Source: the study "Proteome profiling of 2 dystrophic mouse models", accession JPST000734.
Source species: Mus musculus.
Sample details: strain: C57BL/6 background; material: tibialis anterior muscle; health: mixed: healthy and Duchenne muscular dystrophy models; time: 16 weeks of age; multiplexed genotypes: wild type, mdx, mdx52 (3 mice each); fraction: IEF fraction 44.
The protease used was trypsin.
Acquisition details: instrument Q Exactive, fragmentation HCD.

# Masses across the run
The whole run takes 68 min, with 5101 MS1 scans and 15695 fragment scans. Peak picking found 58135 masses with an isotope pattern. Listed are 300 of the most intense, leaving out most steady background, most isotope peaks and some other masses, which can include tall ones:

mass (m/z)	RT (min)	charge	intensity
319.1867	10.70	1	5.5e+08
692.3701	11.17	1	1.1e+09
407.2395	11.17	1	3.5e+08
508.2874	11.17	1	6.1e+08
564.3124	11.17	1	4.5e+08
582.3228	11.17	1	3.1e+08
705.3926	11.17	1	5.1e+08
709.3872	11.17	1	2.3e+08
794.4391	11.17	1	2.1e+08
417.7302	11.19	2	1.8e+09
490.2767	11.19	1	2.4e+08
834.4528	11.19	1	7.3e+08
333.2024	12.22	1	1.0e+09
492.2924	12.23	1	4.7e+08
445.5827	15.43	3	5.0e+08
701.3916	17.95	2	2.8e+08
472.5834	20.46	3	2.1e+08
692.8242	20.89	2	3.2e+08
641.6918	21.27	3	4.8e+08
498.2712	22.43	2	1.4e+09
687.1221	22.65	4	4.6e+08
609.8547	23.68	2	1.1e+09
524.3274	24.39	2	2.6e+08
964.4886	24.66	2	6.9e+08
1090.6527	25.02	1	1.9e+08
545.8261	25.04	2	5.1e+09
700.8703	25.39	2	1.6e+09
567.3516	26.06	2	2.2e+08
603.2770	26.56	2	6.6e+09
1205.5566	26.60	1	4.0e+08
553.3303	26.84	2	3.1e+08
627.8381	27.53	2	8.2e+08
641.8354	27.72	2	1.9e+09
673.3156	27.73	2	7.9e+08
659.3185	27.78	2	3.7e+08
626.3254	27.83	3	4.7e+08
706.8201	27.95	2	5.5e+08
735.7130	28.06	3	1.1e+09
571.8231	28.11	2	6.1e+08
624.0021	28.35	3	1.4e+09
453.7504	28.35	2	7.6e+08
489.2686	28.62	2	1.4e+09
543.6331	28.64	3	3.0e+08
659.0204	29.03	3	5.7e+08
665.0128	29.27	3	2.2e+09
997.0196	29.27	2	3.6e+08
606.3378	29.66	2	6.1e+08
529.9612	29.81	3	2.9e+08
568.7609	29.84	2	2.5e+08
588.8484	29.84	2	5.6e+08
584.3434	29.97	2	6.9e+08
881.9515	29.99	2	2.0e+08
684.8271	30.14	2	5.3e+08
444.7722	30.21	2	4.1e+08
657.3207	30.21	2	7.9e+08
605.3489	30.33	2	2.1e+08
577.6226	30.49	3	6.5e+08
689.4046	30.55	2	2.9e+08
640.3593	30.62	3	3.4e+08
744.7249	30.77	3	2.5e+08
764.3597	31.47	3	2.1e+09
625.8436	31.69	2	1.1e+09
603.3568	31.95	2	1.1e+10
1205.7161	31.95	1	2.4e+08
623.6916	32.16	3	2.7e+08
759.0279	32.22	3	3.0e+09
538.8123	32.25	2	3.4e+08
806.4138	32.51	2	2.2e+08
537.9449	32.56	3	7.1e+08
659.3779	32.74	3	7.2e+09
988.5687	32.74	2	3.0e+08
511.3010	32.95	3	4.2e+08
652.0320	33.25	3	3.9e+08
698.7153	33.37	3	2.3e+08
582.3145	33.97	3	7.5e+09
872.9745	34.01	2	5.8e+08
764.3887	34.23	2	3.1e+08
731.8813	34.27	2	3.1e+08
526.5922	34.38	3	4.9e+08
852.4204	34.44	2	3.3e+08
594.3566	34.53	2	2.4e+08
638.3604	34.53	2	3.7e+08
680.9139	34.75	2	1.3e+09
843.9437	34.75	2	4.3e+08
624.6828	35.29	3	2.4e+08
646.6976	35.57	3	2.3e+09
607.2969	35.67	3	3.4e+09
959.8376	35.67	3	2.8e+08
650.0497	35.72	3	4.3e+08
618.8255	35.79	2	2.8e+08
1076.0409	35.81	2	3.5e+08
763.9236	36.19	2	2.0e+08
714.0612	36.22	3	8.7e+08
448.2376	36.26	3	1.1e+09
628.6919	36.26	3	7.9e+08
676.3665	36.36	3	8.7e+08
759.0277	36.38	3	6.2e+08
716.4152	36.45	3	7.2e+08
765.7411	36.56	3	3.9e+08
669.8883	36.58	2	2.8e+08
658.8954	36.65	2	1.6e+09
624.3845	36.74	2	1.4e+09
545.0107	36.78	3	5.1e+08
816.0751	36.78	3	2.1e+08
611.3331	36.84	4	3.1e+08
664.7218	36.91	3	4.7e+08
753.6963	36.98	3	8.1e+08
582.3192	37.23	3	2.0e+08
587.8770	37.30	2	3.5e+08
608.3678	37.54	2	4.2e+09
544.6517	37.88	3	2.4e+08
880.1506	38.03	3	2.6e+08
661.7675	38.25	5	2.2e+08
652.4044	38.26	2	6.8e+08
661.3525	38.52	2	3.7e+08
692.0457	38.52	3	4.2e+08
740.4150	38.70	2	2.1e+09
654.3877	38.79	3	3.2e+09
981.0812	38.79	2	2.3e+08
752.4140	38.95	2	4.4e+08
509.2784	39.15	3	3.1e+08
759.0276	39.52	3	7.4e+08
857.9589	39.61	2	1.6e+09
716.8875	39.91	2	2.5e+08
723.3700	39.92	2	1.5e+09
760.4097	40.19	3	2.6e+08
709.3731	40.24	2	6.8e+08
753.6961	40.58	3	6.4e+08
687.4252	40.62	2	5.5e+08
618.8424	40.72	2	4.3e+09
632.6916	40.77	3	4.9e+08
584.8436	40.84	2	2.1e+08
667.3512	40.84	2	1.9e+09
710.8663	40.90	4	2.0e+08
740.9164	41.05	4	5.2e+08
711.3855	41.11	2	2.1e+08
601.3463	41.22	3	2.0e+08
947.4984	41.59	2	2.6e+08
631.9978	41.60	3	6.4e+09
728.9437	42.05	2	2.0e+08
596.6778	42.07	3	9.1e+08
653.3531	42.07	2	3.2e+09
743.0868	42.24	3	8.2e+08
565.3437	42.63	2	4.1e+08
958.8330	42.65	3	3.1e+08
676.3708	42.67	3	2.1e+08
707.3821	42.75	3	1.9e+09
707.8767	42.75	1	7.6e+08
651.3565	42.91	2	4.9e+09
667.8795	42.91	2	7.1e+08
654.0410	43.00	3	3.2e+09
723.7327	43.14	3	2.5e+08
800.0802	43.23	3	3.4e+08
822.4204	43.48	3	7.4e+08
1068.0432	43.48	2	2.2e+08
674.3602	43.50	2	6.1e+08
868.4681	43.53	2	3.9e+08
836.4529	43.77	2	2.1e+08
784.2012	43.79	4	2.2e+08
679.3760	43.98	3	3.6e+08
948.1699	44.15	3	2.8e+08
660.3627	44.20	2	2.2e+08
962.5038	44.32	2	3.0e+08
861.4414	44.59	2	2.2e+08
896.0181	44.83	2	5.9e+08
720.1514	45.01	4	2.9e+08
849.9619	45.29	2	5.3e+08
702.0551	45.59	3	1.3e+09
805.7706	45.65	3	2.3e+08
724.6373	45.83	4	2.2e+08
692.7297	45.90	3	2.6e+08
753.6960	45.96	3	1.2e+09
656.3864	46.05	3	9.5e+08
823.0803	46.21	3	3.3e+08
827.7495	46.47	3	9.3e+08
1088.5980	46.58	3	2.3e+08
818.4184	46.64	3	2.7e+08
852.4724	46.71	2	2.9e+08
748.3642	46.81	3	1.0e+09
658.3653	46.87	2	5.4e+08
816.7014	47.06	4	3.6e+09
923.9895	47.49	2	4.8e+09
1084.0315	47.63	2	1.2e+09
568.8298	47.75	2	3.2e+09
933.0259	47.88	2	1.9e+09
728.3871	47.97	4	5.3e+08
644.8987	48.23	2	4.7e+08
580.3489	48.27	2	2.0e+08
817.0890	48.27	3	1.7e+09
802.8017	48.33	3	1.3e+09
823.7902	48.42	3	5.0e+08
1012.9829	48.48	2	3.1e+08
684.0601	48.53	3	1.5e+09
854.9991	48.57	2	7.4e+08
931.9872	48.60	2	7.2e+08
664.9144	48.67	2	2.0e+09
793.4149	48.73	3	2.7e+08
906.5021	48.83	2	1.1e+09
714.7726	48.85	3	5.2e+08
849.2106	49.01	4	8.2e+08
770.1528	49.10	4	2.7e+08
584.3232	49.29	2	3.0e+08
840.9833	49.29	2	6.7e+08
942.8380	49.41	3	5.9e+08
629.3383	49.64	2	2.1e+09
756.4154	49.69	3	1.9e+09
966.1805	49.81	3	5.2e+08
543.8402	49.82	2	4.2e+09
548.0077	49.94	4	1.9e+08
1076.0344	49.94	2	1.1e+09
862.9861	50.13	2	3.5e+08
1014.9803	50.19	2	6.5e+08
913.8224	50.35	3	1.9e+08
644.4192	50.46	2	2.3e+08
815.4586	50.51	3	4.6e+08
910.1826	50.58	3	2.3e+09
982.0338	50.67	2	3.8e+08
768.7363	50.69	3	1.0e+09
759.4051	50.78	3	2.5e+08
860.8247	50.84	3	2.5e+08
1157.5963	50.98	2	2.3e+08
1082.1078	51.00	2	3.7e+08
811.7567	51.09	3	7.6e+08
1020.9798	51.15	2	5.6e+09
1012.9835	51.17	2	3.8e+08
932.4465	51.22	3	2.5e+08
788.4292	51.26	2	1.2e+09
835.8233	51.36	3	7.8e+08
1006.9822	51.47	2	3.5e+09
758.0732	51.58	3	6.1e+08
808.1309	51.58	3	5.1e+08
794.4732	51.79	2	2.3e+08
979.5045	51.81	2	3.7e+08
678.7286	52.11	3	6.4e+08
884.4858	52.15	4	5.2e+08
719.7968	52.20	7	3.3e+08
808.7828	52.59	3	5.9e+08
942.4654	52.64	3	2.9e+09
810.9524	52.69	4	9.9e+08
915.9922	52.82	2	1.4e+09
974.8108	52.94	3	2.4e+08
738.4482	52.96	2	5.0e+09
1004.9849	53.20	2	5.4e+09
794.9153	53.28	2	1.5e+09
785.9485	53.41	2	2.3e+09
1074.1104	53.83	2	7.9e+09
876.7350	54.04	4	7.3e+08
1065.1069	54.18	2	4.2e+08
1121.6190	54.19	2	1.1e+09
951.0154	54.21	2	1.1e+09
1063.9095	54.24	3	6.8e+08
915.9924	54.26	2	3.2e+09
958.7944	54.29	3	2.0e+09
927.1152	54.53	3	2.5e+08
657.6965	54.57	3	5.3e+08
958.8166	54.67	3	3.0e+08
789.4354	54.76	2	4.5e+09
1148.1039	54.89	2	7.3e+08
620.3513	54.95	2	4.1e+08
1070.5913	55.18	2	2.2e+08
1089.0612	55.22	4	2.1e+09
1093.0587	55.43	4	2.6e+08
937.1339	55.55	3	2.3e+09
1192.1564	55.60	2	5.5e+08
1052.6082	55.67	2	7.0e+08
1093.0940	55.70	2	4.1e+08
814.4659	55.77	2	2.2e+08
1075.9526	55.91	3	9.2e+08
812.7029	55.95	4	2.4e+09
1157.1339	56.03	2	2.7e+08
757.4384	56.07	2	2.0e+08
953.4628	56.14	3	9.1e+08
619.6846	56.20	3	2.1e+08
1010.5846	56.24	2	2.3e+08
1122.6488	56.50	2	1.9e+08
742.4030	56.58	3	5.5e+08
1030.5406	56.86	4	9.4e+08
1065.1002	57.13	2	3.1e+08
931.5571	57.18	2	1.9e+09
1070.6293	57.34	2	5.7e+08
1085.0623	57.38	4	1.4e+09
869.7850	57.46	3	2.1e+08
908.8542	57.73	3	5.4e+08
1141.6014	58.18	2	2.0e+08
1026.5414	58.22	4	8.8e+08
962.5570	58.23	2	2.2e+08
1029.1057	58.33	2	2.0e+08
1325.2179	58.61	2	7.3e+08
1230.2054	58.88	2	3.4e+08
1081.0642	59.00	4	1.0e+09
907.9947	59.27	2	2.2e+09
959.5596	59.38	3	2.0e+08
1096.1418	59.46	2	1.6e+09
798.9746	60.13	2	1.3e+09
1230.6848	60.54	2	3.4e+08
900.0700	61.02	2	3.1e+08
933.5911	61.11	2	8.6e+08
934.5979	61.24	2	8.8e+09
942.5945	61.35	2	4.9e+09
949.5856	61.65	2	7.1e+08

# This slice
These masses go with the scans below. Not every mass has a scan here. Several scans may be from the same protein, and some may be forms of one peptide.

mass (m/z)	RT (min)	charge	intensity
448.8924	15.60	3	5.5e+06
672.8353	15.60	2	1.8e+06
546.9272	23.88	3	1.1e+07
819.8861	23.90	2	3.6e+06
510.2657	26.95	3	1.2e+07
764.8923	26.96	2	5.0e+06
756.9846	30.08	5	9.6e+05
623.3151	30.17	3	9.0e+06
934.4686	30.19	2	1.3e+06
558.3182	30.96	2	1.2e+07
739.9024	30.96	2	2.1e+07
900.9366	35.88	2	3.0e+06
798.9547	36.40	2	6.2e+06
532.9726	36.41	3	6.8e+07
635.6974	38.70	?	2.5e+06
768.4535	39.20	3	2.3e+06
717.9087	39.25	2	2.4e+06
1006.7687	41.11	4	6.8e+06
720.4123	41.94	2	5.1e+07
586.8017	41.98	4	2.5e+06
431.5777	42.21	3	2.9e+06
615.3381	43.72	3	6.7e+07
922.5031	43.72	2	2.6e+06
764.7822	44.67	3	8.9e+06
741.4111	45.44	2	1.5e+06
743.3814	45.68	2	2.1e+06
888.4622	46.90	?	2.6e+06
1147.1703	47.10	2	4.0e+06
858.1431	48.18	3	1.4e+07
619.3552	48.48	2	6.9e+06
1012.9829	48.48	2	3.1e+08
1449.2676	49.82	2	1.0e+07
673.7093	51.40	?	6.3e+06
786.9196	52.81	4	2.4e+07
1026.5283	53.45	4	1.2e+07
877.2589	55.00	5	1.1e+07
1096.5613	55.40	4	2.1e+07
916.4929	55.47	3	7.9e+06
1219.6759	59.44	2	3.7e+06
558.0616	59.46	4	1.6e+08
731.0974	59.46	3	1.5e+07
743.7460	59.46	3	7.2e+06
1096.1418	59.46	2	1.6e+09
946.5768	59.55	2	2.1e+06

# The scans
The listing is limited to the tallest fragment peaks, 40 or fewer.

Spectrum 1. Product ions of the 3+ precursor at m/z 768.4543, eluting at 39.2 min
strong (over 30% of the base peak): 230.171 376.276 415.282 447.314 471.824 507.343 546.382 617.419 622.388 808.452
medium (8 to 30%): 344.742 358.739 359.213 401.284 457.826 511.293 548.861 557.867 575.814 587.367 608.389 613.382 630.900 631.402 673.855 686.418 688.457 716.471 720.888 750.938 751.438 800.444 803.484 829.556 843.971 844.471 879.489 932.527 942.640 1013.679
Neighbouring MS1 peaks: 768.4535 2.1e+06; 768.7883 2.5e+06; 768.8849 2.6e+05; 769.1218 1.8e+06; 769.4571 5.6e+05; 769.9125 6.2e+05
Marked peaks:
230.17 intact tag
358.74 b2++
359.21 b1
376.28 y1
415.28 b3++
447.31 y2
471.82 b4++
507.34 b5++
546.38 y3
548.86 b6-H2O++
557.87 b6++
613.38 b7-H2O++
617.42 y4
622.39 b7++
686.42 b8++
688.46 y5
716.47 b2
750.94 b9++
751.44 b9++ isotope
803.48 y6
808.45 b10++
829.56 b3
843.97 b11++
844.47 b11++ isotope
879.49 b12++
932.53 y7
942.64 b4
1013.68 b5
Peptide candidates:
  (tmt)-EK(tmt)LLATEQEDAAVAK(tmt): 99%
From: Ribosome-binding protein 1 (Rrbp1, Q99PL5)

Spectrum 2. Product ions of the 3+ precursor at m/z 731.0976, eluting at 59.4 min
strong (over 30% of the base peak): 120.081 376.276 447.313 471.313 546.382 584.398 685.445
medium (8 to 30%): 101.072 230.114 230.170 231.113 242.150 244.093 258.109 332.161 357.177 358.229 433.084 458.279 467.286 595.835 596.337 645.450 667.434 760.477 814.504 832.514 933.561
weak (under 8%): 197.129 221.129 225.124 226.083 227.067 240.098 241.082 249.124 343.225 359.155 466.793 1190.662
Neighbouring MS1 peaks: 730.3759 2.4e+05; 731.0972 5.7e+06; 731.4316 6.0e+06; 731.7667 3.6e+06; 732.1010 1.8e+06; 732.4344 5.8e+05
Marked peaks:
101.07 imm Q
120.08 imm F
221.13 TF-CO internal
230.11 TQ internal
230.17 intact tag
231.11 TF-H2O internal
240.10 QE-H2O internal
242.15 LQ internal
244.09 QD internal
249.12 TF internal
258.11 QE internal
357.18 LQD internal
358.23 b1
359.16 TQE internal
376.28 y1
447.31 y2
471.31 b2
546.38 y3
584.40 b3
645.45 y4
667.43 b4-H2O
685.45 b4
760.48 y5
814.50 b5-H2O
832.51 b5
933.56 b6
1190.66 b8
Peptide candidates:
  (tmt)-QLITFTQELQDVVAK(tmt): 99%
From: Titin (Ttn, A2ASS6)

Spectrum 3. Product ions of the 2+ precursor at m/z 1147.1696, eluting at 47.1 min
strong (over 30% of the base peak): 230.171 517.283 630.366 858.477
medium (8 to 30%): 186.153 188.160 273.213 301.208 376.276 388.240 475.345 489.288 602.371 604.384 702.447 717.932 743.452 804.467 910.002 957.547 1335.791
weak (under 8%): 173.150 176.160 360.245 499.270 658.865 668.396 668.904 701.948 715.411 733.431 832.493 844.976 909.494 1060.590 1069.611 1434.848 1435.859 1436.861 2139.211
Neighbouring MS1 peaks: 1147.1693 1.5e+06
Marked peaks:
230.17 intact tag
273.21 a1
301.21 b1
360.25 a2
376.28 y1
388.24 b2
475.35 y2
489.29 a3
499.27 b3-H2O
517.28 b3
602.37 a4
604.38 y3
630.37 b4
668.40 y8++
668.90 y8++ isotope
717.93 y9++
733.43 y4
743.45 b5
804.47 y5
844.98 b12++
858.48 b6
909.49 b13++
910.00 b13++ isotope
957.55 b7
1335.79 y8
1434.85 y9
1435.86 y9 isotope
1436.86 y9 2nd isotope
Peptide candidates:
  (tmt)-ASEIIDVSSK(tmt)AEEVK(tmt) at M+1: 99%
From: Titin (Ttn, A2ASS6)

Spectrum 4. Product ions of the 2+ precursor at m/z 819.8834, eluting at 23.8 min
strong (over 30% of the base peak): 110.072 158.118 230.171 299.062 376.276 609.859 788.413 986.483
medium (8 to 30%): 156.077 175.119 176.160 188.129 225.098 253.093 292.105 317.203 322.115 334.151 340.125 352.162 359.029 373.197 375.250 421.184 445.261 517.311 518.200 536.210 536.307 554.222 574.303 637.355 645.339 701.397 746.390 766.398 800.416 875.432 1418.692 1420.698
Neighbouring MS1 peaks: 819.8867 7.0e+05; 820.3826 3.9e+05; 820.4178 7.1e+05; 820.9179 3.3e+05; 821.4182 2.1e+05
Marked peaks:
110.07 imm H
230.17 intact tag
322.12 DHS-H2O internal
334.15 b3-H2O
340.13 DHS internal
352.16 b3
376.28 y1
421.18 b4-H2O
536.21 b5-H2O
536.31 y2
554.22 b5
637.36 y3
800.42 y4
986.48 y6
Peptide candidates:
  VDHSDVGEYTC(cam)K(tmt): 99%
From: Titin (Ttn, A2ASS6)

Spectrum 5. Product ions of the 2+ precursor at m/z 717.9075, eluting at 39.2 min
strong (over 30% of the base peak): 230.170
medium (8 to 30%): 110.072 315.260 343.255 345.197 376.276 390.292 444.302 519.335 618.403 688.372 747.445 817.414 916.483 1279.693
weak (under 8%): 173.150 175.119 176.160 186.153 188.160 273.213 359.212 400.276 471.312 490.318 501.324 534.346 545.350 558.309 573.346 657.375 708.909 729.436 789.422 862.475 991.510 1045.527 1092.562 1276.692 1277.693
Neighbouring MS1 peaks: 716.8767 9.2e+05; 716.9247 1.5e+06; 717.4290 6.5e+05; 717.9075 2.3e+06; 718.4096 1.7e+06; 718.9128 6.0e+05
Marked peaks:
230.17 intact tag
315.26 a1
343.26 b1
376.28 y1
444.30 b2
501.32 y2-H2O
519.34 y2
545.35 a3
573.35 b3
618.40 y3
688.37 b4
708.91 precursor-H2O++
729.44 y4-H2O
747.45 y4
789.42 a5
817.41 b5
862.48 y5
916.48 b6
991.51 y6
1092.56 y7
Peptide candidates:
  (tmt)-LTEDEVE(me)K(tmt): 90%
From: Myosin light chain 3 (Myl3, P09542)

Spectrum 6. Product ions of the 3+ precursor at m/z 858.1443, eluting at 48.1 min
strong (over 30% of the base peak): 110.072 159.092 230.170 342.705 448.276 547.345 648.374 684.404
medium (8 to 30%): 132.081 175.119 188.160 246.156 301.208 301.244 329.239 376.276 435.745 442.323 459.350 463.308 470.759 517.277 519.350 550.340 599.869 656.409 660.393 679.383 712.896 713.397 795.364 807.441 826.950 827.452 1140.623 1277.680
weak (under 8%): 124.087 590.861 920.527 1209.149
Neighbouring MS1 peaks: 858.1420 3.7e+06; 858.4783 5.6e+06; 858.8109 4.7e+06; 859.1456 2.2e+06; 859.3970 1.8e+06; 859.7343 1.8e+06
Marked peaks:
159.09 imm W
230.17 intact tag
301.24 a1
329.24 b1
376.28 y1
442.32 b2
463.31 y2
550.34 y3
590.86 b5++
648.37 b6++
660.39 b3
679.38 y4
712.90 b7++
713.40 b7++ isotope
807.44 y5
826.95 b9++
827.45 b9++ isotope
920.53 y6
1277.68 y9
Peptide candidates:
  (tmt)-VLW(diox)YK(tmt)DEVEIQESSK(tmt): 90%
From: Titin (Ttn, A2ASS6)

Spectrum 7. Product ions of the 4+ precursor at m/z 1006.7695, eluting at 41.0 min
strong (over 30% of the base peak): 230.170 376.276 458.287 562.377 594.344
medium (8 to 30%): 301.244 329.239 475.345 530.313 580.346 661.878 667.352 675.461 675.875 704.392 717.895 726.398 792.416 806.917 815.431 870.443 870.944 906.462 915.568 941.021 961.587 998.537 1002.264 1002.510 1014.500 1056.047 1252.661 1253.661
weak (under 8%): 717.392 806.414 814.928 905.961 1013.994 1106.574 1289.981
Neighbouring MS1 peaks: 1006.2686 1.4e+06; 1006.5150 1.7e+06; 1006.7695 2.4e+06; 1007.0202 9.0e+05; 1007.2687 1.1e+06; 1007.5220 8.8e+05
Marked peaks:
230.17 intact tag
301.24 a1
329.24 b1
376.28 y1
458.29 b5++
475.35 y2
530.31 b7++
562.38 y3
594.34 b8++
675.46 y4
675.88 b9++
717.39 b10-H2O++
717.90 b10-H2O++ isotope
726.40 b10++
806.41 b11++
806.92 b11++ isotope
870.44 b12++
870.94 b12++ isotope
905.96 b13++
906.46 b13++ isotope
915.57 b5
941.02 y13++
961.59 y7
998.54 y14++
1013.99 b15++
1014.50 b15++ isotope
1056.05 y15++
1106.57 y16++
1252.66 y9
1253.66 y9 isotope
Peptide candidates:
  (tmt)-VGK(tmt)GDSGQYTC(cam)QATN(deam)DVGK(tmt)DMC(cam)SAQLSVK(tmt) at M+2: 90%
From: Titin (Ttn, A2ASS6)

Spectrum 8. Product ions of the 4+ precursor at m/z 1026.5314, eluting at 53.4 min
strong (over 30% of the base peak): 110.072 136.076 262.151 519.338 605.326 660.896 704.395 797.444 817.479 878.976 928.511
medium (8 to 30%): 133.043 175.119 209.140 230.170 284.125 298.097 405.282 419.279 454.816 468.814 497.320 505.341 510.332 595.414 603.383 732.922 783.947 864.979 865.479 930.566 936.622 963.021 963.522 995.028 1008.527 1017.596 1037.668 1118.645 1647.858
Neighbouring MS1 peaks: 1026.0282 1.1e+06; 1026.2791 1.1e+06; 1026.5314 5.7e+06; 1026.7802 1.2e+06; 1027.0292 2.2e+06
Marked peaks:
110.07 imm H
133.04 imm C(cam)
136.08 imm Y
175.12 y1
230.17 intact tag
262.15 y2
284.13 PAD internal
298.10 C(cam)H internal
419.28 b5++
468.81 b6++
510.33 b7-H2O++
519.34 b7++
595.41 b3-NH3
603.38 b9++
605.33 y5
660.90 b10++
704.40 y6
732.92 b12++
797.44 b13++
817.48 y7
878.98 b14++
928.51 b15++
930.57 y8
936.62 b6
1008.53 b16++
1017.60 y9
1037.67 b7
1118.65 y10
1647.86 y16
Peptide candidates:
  (tmt)-LRIPQVTPADSGEYVC(cam)HVSNGAGSQETSLIVTIESR at M+3: 55%
  (tmt)-LRIPQVTPADSGEYVC(cam)HVSN(deam)GAGSQETSLIVTIESR at M+2: 40%
A deamidated peptide is hard to tell from a heavier isotope of the unmodified one.
From: Basement membrane-specific heparan sulfate proteoglycan core protein (Hspg2, E9PZ16)

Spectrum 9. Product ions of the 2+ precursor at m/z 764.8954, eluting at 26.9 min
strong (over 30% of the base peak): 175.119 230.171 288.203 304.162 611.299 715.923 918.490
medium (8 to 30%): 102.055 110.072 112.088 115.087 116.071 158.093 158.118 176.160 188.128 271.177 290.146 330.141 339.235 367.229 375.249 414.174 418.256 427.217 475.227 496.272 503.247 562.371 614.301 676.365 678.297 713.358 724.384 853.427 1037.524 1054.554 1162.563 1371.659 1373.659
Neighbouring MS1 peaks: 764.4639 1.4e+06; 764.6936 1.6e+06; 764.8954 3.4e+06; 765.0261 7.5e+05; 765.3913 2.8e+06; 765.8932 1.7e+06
Marked peaks:
102.06 imm E
110.07 imm H
112.09 imm R-NH3
158.09 y1-NH3
175.12 y1
230.17 intact tag
271.18 y2-NH3
288.20 y2
339.24 a1
367.23 b1
427.22 b5++
496.27 b2
611.30 b3
676.37 y6
724.38 b4
853.43 b5
918.49 y8
1162.56 y10
Peptide candidates:
  (tmt)-HEDLETSAELR: 99%
From: Titin (Ttn, A2ASS6)

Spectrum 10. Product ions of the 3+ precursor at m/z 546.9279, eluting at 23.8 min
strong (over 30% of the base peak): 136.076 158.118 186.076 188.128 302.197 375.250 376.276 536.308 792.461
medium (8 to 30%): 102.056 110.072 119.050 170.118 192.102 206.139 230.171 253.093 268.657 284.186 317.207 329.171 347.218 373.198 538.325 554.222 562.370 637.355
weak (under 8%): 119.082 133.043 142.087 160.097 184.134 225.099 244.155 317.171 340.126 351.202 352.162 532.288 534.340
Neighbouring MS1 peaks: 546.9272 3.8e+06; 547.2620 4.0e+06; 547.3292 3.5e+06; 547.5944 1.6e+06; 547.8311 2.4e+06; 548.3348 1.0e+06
Same neutral mass as scan 4, in a different charge state and at about the same time. Shared peaks include scan 4's b3, b5, y1, y2 and y3.
Marked peaks:
102.06 imm E
110.07 imm H
133.04 imm C(cam)
136.08 imm Y
230.17 intact tag
268.66 y2++
340.13 DHS internal
352.16 b3
376.28 y1
536.31 y2
554.22 b5
637.36 y3
Peptide candidates:
  VDHSDVGEYTC(cam)K(tmt): 70%
From: Titin (Ttn, A2ASS6), if the peptide is right

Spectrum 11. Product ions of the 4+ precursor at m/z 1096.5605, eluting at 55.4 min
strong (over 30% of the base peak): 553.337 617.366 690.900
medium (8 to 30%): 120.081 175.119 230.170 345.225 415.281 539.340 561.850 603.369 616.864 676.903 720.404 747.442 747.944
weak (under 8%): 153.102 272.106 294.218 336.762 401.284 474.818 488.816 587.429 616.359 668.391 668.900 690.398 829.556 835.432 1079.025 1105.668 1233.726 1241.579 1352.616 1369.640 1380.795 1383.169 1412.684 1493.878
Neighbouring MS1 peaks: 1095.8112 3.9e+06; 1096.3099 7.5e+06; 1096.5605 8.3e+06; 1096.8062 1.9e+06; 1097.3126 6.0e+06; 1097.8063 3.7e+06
Marked peaks:
120.08 imm F
175.12 y1
230.17 intact tag
345.23 y3
720.40 y6
835.43 y7
1369.64 y12-NH3
Peptide candidates:
  (tmt)-MMDFETFLPMLQHISK(tmt)N(deam)K(tmt)DTGTYEDFVEGLR at M+2: 40%
  (tmt)-MMDFETFLPMLQ(deam)HISK(tmt)NK(tmt)DTGTYEDFVEGLR at M+2: 10%
  (tmt)-MMDFETFLPMLQHISK(tmt)NK(tmt)DTGTYEDFVEGLR at M+3: 5%
A deamidated peptide is hard to tell from a heavier isotope of the unmodified one.
From: Myosin light chain 3 (Myl3, P09542), if the peptide is right

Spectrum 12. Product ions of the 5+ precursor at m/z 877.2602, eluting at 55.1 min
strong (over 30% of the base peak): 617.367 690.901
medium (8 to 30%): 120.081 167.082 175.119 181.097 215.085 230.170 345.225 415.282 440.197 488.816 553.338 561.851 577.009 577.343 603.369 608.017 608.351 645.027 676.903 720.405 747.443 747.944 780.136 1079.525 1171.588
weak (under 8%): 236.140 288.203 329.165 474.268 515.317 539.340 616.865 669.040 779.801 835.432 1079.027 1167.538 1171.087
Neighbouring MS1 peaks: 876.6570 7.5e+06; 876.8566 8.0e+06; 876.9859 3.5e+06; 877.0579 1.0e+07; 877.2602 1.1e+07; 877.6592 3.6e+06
Marked peaks:
120.08 imm F
175.12 y1
230.17 intact tag
288.20 y2
345.23 y3
474.27 y4
720.41 y6
835.43 y7
Peptide candidates:
  (tmt)-MMDFETFLPMLQHISK(tmt)NK(tmt)DTGTYEDFVEGLR at M+2: 55%
From: Myosin light chain 3 (Myl3, P09542), if the peptide is right

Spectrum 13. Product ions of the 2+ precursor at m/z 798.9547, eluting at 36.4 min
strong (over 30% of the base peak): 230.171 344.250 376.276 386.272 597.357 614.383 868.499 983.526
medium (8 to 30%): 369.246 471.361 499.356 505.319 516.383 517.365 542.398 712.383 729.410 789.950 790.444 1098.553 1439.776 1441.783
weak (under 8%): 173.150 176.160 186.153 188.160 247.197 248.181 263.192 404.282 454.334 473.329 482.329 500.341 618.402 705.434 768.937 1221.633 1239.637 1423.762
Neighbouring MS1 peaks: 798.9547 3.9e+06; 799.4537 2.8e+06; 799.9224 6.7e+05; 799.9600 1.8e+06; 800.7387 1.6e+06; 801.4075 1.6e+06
Marked peaks:
230.17 intact tag
376.28 y1
386.27 b1
471.36 a2
482.33 b2-NH3
499.36 b2
505.32 y2
597.36 b3-NH3
614.38 b3
618.40 y3
705.43 y4
712.38 b4-NH3
729.41 b4
789.95 precursor-H2O++
790.44 precursor-NH3++
868.50 y5
983.53 y6
1098.55 y7
1221.63 b8
Peptide candidates:
  (tmt)-RLN(deam)DYSIEK(tmt): 99%
From: Titin (Ttn, A2ASS6)

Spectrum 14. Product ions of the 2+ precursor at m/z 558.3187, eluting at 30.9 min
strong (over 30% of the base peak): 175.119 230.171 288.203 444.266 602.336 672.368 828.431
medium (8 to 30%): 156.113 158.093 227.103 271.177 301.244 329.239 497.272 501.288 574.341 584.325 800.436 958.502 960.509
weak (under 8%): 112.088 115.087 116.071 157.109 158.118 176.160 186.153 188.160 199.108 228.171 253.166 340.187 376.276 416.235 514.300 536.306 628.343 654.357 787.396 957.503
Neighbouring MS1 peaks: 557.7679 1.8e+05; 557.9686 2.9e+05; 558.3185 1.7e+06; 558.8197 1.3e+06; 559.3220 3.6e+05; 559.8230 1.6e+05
Marked peaks:
112.09 imm R-NH3
157.11 y1-H2O
158.09 y1-NH3
175.12 y1
199.11 TP internal
227.10 PE internal
230.17 intact tag
271.18 y2-NH3
288.20 y2
301.24 a1
329.24 b1
340.19 PEI internal
444.27 b2
497.27 y4-NH3
501.29 b3
514.30 y4
574.34 a4
584.33 b4-H2O
602.34 b4
654.36 y6-H2O
672.37 y6
787.40 y7
800.44 a6
828.43 b6
Peptide candidates:
  (tmt)-VDGTPEIR: 99%
From: Titin (Ttn, A2ASS6)

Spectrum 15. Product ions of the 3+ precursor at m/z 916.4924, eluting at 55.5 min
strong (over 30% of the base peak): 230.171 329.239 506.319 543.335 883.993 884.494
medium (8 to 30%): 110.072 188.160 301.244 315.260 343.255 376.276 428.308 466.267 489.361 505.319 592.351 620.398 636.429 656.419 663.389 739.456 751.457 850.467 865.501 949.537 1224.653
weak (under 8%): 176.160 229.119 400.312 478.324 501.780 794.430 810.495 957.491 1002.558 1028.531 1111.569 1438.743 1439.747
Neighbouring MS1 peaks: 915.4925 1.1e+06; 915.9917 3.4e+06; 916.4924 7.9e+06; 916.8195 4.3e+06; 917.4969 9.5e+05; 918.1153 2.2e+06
Marked peaks:
110.07 imm H
230.17 intact tag
315.26 a1
343.26 b1
376.28 y1
478.32 a2
489.36 y2
501.78 y6++
506.32 b2
636.43 y3
751.46 y4
850.47 b5
865.50 y5
949.54 b6
1002.56 y6
Peptide candidates:
  (tmt)-LYPW(kyn)GVVEVENPEHNDFLK(tmt): 85%
From: Septin-2 (Septin2, P42208)

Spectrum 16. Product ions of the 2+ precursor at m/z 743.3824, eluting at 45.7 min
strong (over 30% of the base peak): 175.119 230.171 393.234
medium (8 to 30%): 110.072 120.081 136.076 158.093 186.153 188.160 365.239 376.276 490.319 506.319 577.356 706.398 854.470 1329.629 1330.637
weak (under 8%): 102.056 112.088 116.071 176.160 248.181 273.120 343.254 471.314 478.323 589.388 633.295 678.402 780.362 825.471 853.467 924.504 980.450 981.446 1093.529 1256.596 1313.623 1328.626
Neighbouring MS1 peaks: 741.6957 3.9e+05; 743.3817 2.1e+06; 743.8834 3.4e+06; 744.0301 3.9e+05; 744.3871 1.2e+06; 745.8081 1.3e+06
Marked peaks:
102.06 imm E
112.09 imm R-NH3
120.08 imm F
136.08 imm Y
158.09 y1-NH3
175.12 y1
230.17 intact tag
273.12 y2-NH3
365.24 a1
393.23 b1
478.32 a2
506.32 b2
577.36 b3
633.30 y6
678.40 a4
706.40 b4
780.36 y7
825.47 a5
853.47 b5
854.47 b5 isotope
924.50 b6
980.45 y9
981.45 y9 isotope
1093.53 y10
Peptide candidates:
  (tmt)-YLAEFATGNDR: 99%
From: 14-3-3 protein epsilon (Ywhae, P62259)

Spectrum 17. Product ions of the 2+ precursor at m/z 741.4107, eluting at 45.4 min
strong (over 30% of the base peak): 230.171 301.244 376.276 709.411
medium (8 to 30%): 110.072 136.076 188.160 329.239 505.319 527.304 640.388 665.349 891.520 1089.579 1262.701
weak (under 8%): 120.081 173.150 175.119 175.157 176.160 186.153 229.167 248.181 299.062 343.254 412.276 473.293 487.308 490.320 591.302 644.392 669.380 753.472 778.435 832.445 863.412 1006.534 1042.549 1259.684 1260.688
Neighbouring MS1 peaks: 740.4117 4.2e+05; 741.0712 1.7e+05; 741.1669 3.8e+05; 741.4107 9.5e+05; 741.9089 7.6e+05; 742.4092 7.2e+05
Marked peaks:
230.17 intact tag
301.24 a1
329.24 b1
376.28 y1
412.28 b2-CH4SO
487.31 y2-H2O
505.32 y2
527.30 b3-CH4SO
591.30 b3
640.39 b4-CH4SO
665.35 y3
709.41 precursor-CH4SO++
753.47 b5-CH4SO
778.44 y4
891.52 y5
1042.55 b7-CH4SO
1089.58 y7-CH4SO
Peptide candidates:
  (tmt)-VM(ox)DLIC(cam)EK(tmt): 99%
From: Ankyrin repeat and MYND domain-containing protein 2 (Ankmy2, Q3TPE9)

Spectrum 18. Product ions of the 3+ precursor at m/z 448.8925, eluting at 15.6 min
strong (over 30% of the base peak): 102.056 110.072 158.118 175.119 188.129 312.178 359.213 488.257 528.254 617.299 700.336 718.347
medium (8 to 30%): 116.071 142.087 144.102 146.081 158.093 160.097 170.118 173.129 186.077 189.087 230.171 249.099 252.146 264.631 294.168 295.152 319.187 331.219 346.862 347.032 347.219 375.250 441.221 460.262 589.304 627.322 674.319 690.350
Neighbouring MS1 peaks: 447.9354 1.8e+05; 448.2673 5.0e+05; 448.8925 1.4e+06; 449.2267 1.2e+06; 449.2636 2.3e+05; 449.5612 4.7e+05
Marked peaks:
102.06 imm E
110.07 imm H
158.09 y1-NH3
175.12 y1
230.17 intact tag
264.63 y4++
294.17 y2-H2O
295.15 y2-NH3
312.18 y2
331.22 a1
359.21 b1
441.22 y3
460.26 a2
488.26 b2
528.25 y4
589.30 a3
617.30 b3
627.32 y5
690.35 a4
700.34 b4-H2O
718.35 b4
Peptide candidates:
  (tmt)-EEETVSEHR: 99%
From: Titin (Ttn, A2ASS6)

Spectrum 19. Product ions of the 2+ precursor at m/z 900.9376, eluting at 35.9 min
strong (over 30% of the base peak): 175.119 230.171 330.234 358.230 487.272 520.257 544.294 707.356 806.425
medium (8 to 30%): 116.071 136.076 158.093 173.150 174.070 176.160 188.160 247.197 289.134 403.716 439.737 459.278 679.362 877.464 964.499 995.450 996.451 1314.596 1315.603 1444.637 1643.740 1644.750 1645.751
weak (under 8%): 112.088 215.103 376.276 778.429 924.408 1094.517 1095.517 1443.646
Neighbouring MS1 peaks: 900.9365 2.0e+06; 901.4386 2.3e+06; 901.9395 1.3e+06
Marked peaks:
112.09 imm R-NH3
136.08 imm Y
158.09 y1-NH3
175.12 y1
215.10 AE(me) internal
230.17 intact tag
289.13 y2-NH3
330.23 a1
358.23 b1
459.28 a2
487.27 b2
520.26 y4
544.29 b3
679.36 a4
707.36 b4
778.43 a5
806.43 b5
877.46 b6
924.41 y8
964.50 b7
995.45 y9
1094.52 y10
1095.52 y10 isotope
1314.60 y12
1443.65 y13
1444.64 y13 isotope
Peptide candidates:
  (tmt)-QEGYVASSTEAE(me)MR: 85%
From: Titin (Ttn, A2ASS6)

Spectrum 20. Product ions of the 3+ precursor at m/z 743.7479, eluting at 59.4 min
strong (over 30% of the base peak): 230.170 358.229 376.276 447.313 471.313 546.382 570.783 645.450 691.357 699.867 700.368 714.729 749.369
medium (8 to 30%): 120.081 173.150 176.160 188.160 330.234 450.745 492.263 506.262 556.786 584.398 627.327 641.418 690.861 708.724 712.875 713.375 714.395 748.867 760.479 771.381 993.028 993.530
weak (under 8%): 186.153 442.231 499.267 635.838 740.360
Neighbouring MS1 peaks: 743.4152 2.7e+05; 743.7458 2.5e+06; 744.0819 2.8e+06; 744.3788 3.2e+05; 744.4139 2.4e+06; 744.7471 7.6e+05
Relative to scan 2, this peptide measures about 37.95 Da heavier. Shared peaks include scan 2's b1, b2, b3, y1, y2, y3 and y4.
Marked peaks:
120.08 imm F
230.17 intact tag
330.23 a1
358.23 b1
376.28 y1
447.31 y2
471.31 b2
546.38 y3
584.40 b3
645.45 y4
Peptide candidates:
  (tmt)-QLITFTQELQDVVAK(tmt), carrying a calcium ion in place of two protons (+37.947 Da) at an undetermined site: 90%
From: Titin (Ttn, A2ASS6)

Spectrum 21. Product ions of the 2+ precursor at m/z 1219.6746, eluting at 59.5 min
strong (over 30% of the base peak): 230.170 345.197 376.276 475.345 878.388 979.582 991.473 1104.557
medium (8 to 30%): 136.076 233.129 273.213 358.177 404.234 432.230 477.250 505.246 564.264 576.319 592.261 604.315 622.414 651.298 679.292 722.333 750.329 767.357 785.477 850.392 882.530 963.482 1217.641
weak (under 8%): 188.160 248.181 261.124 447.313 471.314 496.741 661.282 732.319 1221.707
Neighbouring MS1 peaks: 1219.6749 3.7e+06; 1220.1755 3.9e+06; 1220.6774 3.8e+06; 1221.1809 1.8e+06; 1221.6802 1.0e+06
Marked peaks:
136.08 imm Y
230.17 intact tag
233.13 PY-CO internal
261.12 PY internal
345.20 b1
358.18 PPY internal
376.28 y1
404.23 a2
432.23 b2
475.35 y2
505.25 PPYF internal
564.26 a3
592.26 b3
604.32 PPYFV internal
622.41 y3
651.30 a4
661.28 b4-H2O
679.29 b4
722.33 a5
732.32 b5-H2O
750.33 b5
785.48 y4
850.39 a6
878.39 b6
882.53 y5
963.48 a7
979.58 y6
991.47 b7
1104.56 b8
1217.64 b9
1221.71 y8
Peptide candidates:
  (tmt)-DSC(cam)SAQILILEPPYFVK(tmt): 99%
From: Titin (Ttn, A2ASS6)

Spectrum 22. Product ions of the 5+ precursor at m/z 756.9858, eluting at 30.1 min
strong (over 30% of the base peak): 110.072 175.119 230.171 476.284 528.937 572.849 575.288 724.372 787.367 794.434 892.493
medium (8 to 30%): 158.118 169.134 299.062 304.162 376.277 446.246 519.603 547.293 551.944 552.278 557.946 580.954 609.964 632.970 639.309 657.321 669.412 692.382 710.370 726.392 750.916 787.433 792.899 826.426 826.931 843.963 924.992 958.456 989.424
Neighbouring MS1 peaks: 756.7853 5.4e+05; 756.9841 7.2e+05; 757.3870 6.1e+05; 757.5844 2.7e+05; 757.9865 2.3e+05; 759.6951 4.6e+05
Marked peaks:
110.07 imm H
175.12 y1
230.17 intact tag
446.25 b2
476.28 y4
528.94 b10+++
547.29 a3
557.95 b11+++
572.85 y8++
575.29 b3
669.41 DK(tmt)PV internal
724.37 b9++
787.37 b5
787.43 y7
792.90 b10++
794.43 y13-CH4SO++
826.43 y13++
826.93 y13++ isotope
958.46 b14-NH3++
989.42 b7
Peptide candidates:
  (tmt)-SEEPDSDTK(tmt)HSSSSPVSGTM(ox)DK(tmt)PVDLSTR at M+1: 90%
From: E3 SUMO-protein ligase RanBP2 (Ranbp2, Q9ERU9)

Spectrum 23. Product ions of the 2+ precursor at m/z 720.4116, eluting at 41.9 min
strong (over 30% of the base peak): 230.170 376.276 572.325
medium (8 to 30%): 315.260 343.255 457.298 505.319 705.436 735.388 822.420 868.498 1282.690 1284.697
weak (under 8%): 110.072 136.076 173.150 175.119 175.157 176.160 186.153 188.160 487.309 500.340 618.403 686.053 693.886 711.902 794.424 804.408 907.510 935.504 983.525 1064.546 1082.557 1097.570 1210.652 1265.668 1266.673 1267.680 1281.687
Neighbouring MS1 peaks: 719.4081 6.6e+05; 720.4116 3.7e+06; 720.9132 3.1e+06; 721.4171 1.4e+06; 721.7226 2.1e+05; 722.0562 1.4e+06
Relative to scan 13, this peptide measures about 157.09 Da lighter. The peaks in common include that scan's y1, y2, y3, y4, y5 and y6. Moved by the same mass: that scan's b3 to 457.30 (b2 here), b4 to 572.33 (b3 here), b8 to 1064.55 (b7 here).
Marked peaks:
136.08 imm Y
230.17 intact tag
315.26 a1
343.26 b1
376.28 y1
457.30 b2
487.31 y2-H2O
505.32 y2
572.33 b3
618.40 y3
705.44 y4
711.90 precursor-NH3++
735.39 b4
794.42 a5
804.41 b5-H2O
822.42 b5
868.50 y5
907.51 a6
935.50 b6
983.53 y6
1064.55 b7
1097.57 y7
Peptide candidates:
  (tmt)-LNDYSIEK(tmt): 99%
From: Titin (Ttn, A2ASS6)

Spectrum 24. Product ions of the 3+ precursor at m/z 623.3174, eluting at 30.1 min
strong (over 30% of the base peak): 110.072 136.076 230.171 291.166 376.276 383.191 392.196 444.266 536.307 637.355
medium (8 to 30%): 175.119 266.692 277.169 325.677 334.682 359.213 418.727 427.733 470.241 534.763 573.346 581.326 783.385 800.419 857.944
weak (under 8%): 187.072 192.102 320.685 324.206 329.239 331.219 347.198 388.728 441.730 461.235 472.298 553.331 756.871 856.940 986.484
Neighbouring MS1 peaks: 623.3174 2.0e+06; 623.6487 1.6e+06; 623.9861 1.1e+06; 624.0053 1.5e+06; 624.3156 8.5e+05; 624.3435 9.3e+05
Relative to scan 4, the neutral mass is about 229.18 Da heavier. The peaks in common include scan 4's y1, y2, y3, y4 and y6. Moved by the same mass: scan 4's b3 to 581.33, b5 to 783.39.
Marked peaks:
110.07 imm H
136.08 imm Y
187.07 GE internal
230.17 intact tag
291.17 b3++
325.68 b4-H2O++
329.24 b1
334.68 b4++
376.28 y1
383.19 b5-H2O++
392.20 b5++
441.73 b6++
444.27 b2
461.24 b7-H2O++
470.24 b7++
534.76 b8++
536.31 y2
553.33 a3
581.33 b3
637.36 y3
783.39 b5
800.42 y4
986.48 y6
Peptide candidates:
  (tmt)-VDHSDVGEYTC(cam)K(tmt): 99%
From: Titin (Ttn, A2ASS6)

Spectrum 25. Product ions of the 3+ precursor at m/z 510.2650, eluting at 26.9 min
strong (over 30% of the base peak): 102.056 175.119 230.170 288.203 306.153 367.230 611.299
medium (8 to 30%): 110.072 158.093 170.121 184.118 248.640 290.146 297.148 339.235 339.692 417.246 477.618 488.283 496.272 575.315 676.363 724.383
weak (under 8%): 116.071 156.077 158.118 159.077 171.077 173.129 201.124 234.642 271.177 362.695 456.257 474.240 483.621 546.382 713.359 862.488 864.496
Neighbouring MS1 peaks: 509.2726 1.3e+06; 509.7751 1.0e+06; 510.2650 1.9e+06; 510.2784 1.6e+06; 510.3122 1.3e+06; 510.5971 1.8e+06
Same neutral mass as scan 9, at another charge and at about the same time. Recurring here: scan 9's b1, b2, b3, b4, y1, y2 and y6.
Marked peaks:
102.06 imm E
110.07 imm H
158.09 y1-NH3
159.08 SA internal
175.12 y1
184.12 b1++
230.17 intact tag
248.64 b2++
271.18 y2-NH3
288.20 y2
297.15 b3-H2O++
306.15 b3++
339.24 a1
362.70 b4++
367.23 b1
417.25 y3
488.28 y4
496.27 b2
575.32 y5
611.30 b3
676.36 y6
724.38 b4
Peptide candidates:
  (tmt)-HEDLETSAELR: 99%
From: Titin (Ttn, A2ASS6)

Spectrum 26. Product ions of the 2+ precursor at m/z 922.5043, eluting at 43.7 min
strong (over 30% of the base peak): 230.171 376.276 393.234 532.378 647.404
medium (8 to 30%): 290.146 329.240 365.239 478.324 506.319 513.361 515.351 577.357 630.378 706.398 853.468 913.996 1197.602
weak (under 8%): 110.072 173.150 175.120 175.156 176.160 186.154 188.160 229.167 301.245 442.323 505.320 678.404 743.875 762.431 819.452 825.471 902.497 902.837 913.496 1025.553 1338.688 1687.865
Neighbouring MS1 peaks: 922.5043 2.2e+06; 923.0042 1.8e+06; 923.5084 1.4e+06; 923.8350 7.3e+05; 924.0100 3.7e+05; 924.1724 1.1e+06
Compared with scan 16, this peptide measures about 358.24 Da heavier. The peaks in common include scan 16's b1, b2, b3, b4 and b5. Moved by the same mass: scan 16's y9 to 1338.69 (y10 here).
Marked peaks:
230.17 intact tag
365.24 a1
376.28 y1
393.23 b1
478.32 a2
506.32 b2
515.35 y2-NH3
532.38 y2
577.36 b3
630.38 y3-NH3
647.40 y3
678.40 a4
706.40 b4
762.43 y4
819.45 y5
825.47 a5
853.47 b5
902.50 y6-H2O
913.50 precursor-H2O++
914.00 precursor-NH3++
1025.55 b7
1197.60 b9
1338.69 y10
Peptide candidates:
  (tmt)-YLAEFATGN(deam)DRK(tmt): 99%
From: 14-3-3 protein epsilon (Ywhae, P62259)

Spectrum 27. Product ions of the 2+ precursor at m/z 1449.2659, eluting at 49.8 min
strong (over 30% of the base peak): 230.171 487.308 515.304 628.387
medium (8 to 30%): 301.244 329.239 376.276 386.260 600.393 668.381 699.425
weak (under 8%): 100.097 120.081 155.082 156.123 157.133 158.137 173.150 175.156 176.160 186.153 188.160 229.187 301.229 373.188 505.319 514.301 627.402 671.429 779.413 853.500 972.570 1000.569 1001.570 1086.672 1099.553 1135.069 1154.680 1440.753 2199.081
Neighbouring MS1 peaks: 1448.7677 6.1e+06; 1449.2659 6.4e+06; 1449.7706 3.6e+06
Marked peaks:
120.08 imm F
155.08 PG internal
230.17 intact tag
301.24 a1
329.24 b1
373.19 APGF internal
376.28 y1
386.26 b2
487.31 a3
505.32 y2
515.30 b3
600.39 a4
628.39 b4
668.38 y3
671.43 a5
699.43 b5
779.41 y4-H2O
853.50 b7
972.57 a8
1000.57 b8
1001.57 b8 isotope
1099.55 y14++
1135.07 y15++
1154.68 y5
Peptide candidates:
  (tmt)-VGEIAPGFAYSEYEK(tmt)EYEK(tmt) at M+1: 99%
From: Titin (Ttn, A2ASS6)

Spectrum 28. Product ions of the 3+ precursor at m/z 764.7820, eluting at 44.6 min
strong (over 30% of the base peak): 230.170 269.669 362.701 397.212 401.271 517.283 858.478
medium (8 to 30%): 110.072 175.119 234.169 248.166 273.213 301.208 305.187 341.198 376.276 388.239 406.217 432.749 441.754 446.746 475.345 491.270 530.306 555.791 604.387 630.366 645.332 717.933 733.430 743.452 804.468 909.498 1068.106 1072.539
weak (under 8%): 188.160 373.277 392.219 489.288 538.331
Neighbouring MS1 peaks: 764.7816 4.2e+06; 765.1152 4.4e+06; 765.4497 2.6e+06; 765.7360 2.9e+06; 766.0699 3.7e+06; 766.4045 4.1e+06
Marked peaks:
230.17 intact tag
273.21 a1
301.21 b1
376.28 y1
388.24 b2
475.35 y2
489.29 a3
517.28 b3
604.39 y3
630.37 b4
717.93 y9++
733.43 y4
743.45 b5
804.47 y5
858.48 b6
909.50 b13++
Peptide candidates:
  (tmt)-ASEIIDVSSK(tmt)AEEVK(tmt): 99%
From: Titin (Ttn, A2ASS6)

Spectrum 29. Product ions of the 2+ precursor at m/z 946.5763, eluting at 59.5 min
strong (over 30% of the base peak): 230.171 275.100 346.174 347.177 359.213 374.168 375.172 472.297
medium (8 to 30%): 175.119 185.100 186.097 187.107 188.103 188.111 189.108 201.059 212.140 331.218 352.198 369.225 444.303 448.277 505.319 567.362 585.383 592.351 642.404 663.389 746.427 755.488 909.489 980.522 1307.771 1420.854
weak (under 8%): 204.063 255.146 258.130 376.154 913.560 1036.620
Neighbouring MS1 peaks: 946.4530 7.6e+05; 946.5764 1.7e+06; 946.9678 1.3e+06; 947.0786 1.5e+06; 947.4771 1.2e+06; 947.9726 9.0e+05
Marked peaks:
175.12 y1
230.17 intact tag
255.15 y2-NH3
331.22 a1
352.20 y3-NH3
359.21 b1
369.23 y3
444.30 a2
472.30 b2
567.36 y5
585.38 b3
642.40 b4
755.49 b5
913.56 b7
1036.62 y10
1307.77 y13
1420.85 y14
Peptide candidates:
  (tmt)-EILGLTGVALEVVPPR: 99%
From: Uncharacterized protein (1810009N02Rik, Q9D927)

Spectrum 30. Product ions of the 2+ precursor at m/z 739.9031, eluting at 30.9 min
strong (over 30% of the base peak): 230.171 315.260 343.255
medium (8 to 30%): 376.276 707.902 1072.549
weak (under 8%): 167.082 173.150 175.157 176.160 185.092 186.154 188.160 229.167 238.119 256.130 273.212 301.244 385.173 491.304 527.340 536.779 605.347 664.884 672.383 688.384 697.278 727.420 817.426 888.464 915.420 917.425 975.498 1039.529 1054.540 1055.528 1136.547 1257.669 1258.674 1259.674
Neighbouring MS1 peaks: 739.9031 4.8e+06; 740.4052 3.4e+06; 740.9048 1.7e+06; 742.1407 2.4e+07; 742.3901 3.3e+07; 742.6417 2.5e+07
Marked peaks:
230.17 intact tag
238.12 PSA-H2O internal
256.13 PSA internal
315.26 a1
343.26 b1
376.28 y1
385.17 PSAE internal
491.30 y2
527.34 b3
605.35 y3
688.38 y4-CH4SO
707.90 precursor-CH4SO++
727.42 b5
817.43 y5-CH4SO
888.46 y6-CH4SO
975.50 y7-CH4SO
1039.53 b8-CH4SO
1072.55 y8-CH4SO
1136.55 y8
Peptide candidates:
  (tmt)-IPSAEM(ox)NDK(tmt): 99%
From: Titin (Ttn, A2ASS6)

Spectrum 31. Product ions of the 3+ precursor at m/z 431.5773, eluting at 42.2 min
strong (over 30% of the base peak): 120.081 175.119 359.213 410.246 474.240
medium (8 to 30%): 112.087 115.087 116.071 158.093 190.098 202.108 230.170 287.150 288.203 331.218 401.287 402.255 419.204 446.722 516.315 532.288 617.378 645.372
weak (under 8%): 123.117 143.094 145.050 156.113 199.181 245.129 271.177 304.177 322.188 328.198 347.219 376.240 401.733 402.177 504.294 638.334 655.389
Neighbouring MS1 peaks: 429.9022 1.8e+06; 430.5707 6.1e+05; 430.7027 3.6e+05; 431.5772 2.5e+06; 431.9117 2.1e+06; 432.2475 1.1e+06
Marked peaks:
112.09 imm R-NH3
120.08 imm F
158.09 y1-NH3
175.12 y1
230.17 intact tag
271.18 y2-NH3
288.20 y2
304.18 FR internal
328.20 y5-NH3++
331.22 a1
359.21 b1
401.29 y3
401.73 y6-NH3++
410.25 y6++
419.20 DFR internal
446.72 b5++
474.24 b2
516.32 y4
532.29 FRDL internal
655.39 y5-NH3
Peptide candidates:
  (tmt)-EDFRDLIR: 99%
From: NEDD8-activating enzyme E1 regulatory subunit (Nae1, Q8VBW6)

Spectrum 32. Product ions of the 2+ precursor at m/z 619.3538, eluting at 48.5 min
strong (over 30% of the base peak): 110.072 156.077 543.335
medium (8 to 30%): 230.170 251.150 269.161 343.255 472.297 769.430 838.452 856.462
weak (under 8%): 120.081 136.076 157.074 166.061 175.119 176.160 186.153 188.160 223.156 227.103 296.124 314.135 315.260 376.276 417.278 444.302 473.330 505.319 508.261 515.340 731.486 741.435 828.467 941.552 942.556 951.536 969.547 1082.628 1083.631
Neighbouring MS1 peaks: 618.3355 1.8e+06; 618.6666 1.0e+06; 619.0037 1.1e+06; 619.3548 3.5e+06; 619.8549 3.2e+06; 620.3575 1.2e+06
Marked peaks:
110.07 imm H
156.08 y1
227.10 PE internal
230.17 intact tag
251.15 y2-H2O
269.16 y2
296.12 PES-H2O internal
314.14 PES internal
315.26 a1
343.26 b1
444.30 a2
472.30 b2
515.34 a3
543.34 b3
741.44 a5
769.43 b5
828.47 a6
838.45 b6-H2O
856.46 b6
941.55 a7
942.56 a7 isotope
951.54 b7-H2O
969.55 b7
1082.63 b8
Peptide candidates:
  (tmt)-LEAPESILH: 99%
From: Titin (Ttn, A2ASS6)

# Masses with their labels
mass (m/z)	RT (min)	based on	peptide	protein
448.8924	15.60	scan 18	(tmt)-EEETVSEHR	Ttn
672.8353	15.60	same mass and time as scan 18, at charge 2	(tmt)-EEETVSEHR	Ttn
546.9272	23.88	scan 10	VDHSDVGEYTC(cam)K(tmt) (uncertain)	Ttn, if the peptide is right
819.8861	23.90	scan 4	VDHSDVGEYTC(cam)K(tmt)	Ttn
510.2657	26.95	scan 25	(tmt)-HEDLETSAELR	Ttn
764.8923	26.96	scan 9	(tmt)-HEDLETSAELR	Ttn
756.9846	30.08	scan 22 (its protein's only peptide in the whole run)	(tmt)-SEEPDSDTK(tmt)HSSSSPVSGTM(ox)DK(tmt)PVDLSTR at M+1	Ranbp2 (rests on one peptide)
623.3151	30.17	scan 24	(tmt)-VDHSDVGEYTC(cam)K(tmt)	Ttn
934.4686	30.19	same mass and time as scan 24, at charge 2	(tmt)-VDHSDVGEYTC(cam)K(tmt)	Ttn
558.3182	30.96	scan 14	(tmt)-VDGTPEIR	Ttn
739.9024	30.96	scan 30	(tmt)-IPSAEM(ox)NDK(tmt)	Ttn
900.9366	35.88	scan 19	(tmt)-QEGYVASSTEAE(me)MR	Ttn
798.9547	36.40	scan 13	(tmt)-RLN(deam)DYSIEK(tmt)	Ttn
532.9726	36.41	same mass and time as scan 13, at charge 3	(tmt)-RLN(deam)DYSIEK(tmt)	Ttn
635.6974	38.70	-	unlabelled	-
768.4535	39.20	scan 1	(tmt)-EK(tmt)LLATEQEDAAVAK(tmt)	Rrbp1
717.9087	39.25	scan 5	(tmt)-LTEDEVE(me)K(tmt)	Myl3
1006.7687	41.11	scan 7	(tmt)-VGK(tmt)GDSGQYTC(cam)QATN(deam)DVGK(tmt)DMC(cam)SAQLSVK(tmt) at M+2	Ttn
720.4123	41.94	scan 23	(tmt)-LNDYSIEK(tmt)	Ttn
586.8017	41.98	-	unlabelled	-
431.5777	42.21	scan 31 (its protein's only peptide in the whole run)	(tmt)-EDFRDLIR	Nae1 (rests on one peptide)
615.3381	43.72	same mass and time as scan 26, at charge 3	(tmt)-YLAEFATGN(deam)DRK(tmt)	Ywhae
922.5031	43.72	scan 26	(tmt)-YLAEFATGN(deam)DRK(tmt)	Ywhae
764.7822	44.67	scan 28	(tmt)-ASEIIDVSSK(tmt)AEEVK(tmt)	Ttn
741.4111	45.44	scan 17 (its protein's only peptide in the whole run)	(tmt)-VM(ox)DLIC(cam)EK(tmt)	Ankmy2 (rests on one peptide)
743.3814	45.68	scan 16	(tmt)-YLAEFATGNDR	Ywhae
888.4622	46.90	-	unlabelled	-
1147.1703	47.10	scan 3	(tmt)-ASEIIDVSSK(tmt)AEEVK(tmt) at M+1	Ttn
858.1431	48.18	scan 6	(tmt)-VLW(diox)YK(tmt)DEVEIQESSK(tmt)	Ttn
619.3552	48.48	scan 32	(tmt)-LEAPESILH	Ttn
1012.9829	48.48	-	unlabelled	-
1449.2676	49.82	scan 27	(tmt)-VGEIAPGFAYSEYEK(tmt)EYEK(tmt) at M+1	Ttn
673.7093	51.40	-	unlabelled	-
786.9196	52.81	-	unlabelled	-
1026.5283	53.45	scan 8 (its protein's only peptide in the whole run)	(tmt)-LRIPQVTPADSGEYVC(cam)HVSNGAGSQETSLIVTIESR at M+3 (uncertain)	Hspg2 (rests on one peptide)
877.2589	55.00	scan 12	(tmt)-MMDFETFLPMLQHISK(tmt)NK(tmt)DTGTYEDFVEGLR at M+2 (uncertain)	Myl3, if the peptide is right
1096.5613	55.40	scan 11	(tmt)-MMDFETFLPMLQHISK(tmt)N(deam)K(tmt)DTGTYEDFVEGLR at M+2 (only a guess)	Myl3, if the peptide is right
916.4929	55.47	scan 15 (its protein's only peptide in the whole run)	(tmt)-LYPW(kyn)GVVEVENPEHNDFLK(tmt)	Septin2 (rests on one peptide)
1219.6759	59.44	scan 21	(tmt)-DSC(cam)SAQILILEPPYFVK(tmt)	Ttn
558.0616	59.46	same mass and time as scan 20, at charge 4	(tmt)-QLITFTQELQDVVAK(tmt) with a calcium ion in place of two protons (+37.947 Da); the site is not settled	Ttn
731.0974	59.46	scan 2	(tmt)-QLITFTQELQDVVAK(tmt)	Ttn
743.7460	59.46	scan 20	(tmt)-QLITFTQELQDVVAK(tmt) + a calcium ion in place of two protons (+37.947 Da) (site open)	Ttn
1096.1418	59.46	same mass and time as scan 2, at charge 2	(tmt)-QLITFTQELQDVVAK(tmt)	Ttn
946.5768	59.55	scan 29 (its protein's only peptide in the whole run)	(tmt)-EILGLTGVALEVVPPR	Uncharacterized protein (Q9D927) (rests on one peptide)

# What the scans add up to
- Scans 2, 3, 4, 6, 7, 9, 13, 14, 18, 19, 20, 21, 23, 24, 25, 27, 28, 30 and 32: 15 peptides of Titin (Ttn, A2ASS6). These scans cover residues 346-359, 1204-1222, 2178-2192, 3439-3447, 7221-7249, 7592-7600, 7931-7938, 7970-7981, 8225-8239, 8761-8769, 8837-8853, 9706-9716, 9912-9926 and 10606-10614 of its 35213 residues. Scan 10 may belong here too.
- Scans 16 and 26: 2 peptides of 14-3-3 protein epsilon (Ywhae, P62259). These scans cover residues 131-142 of its 255 residues.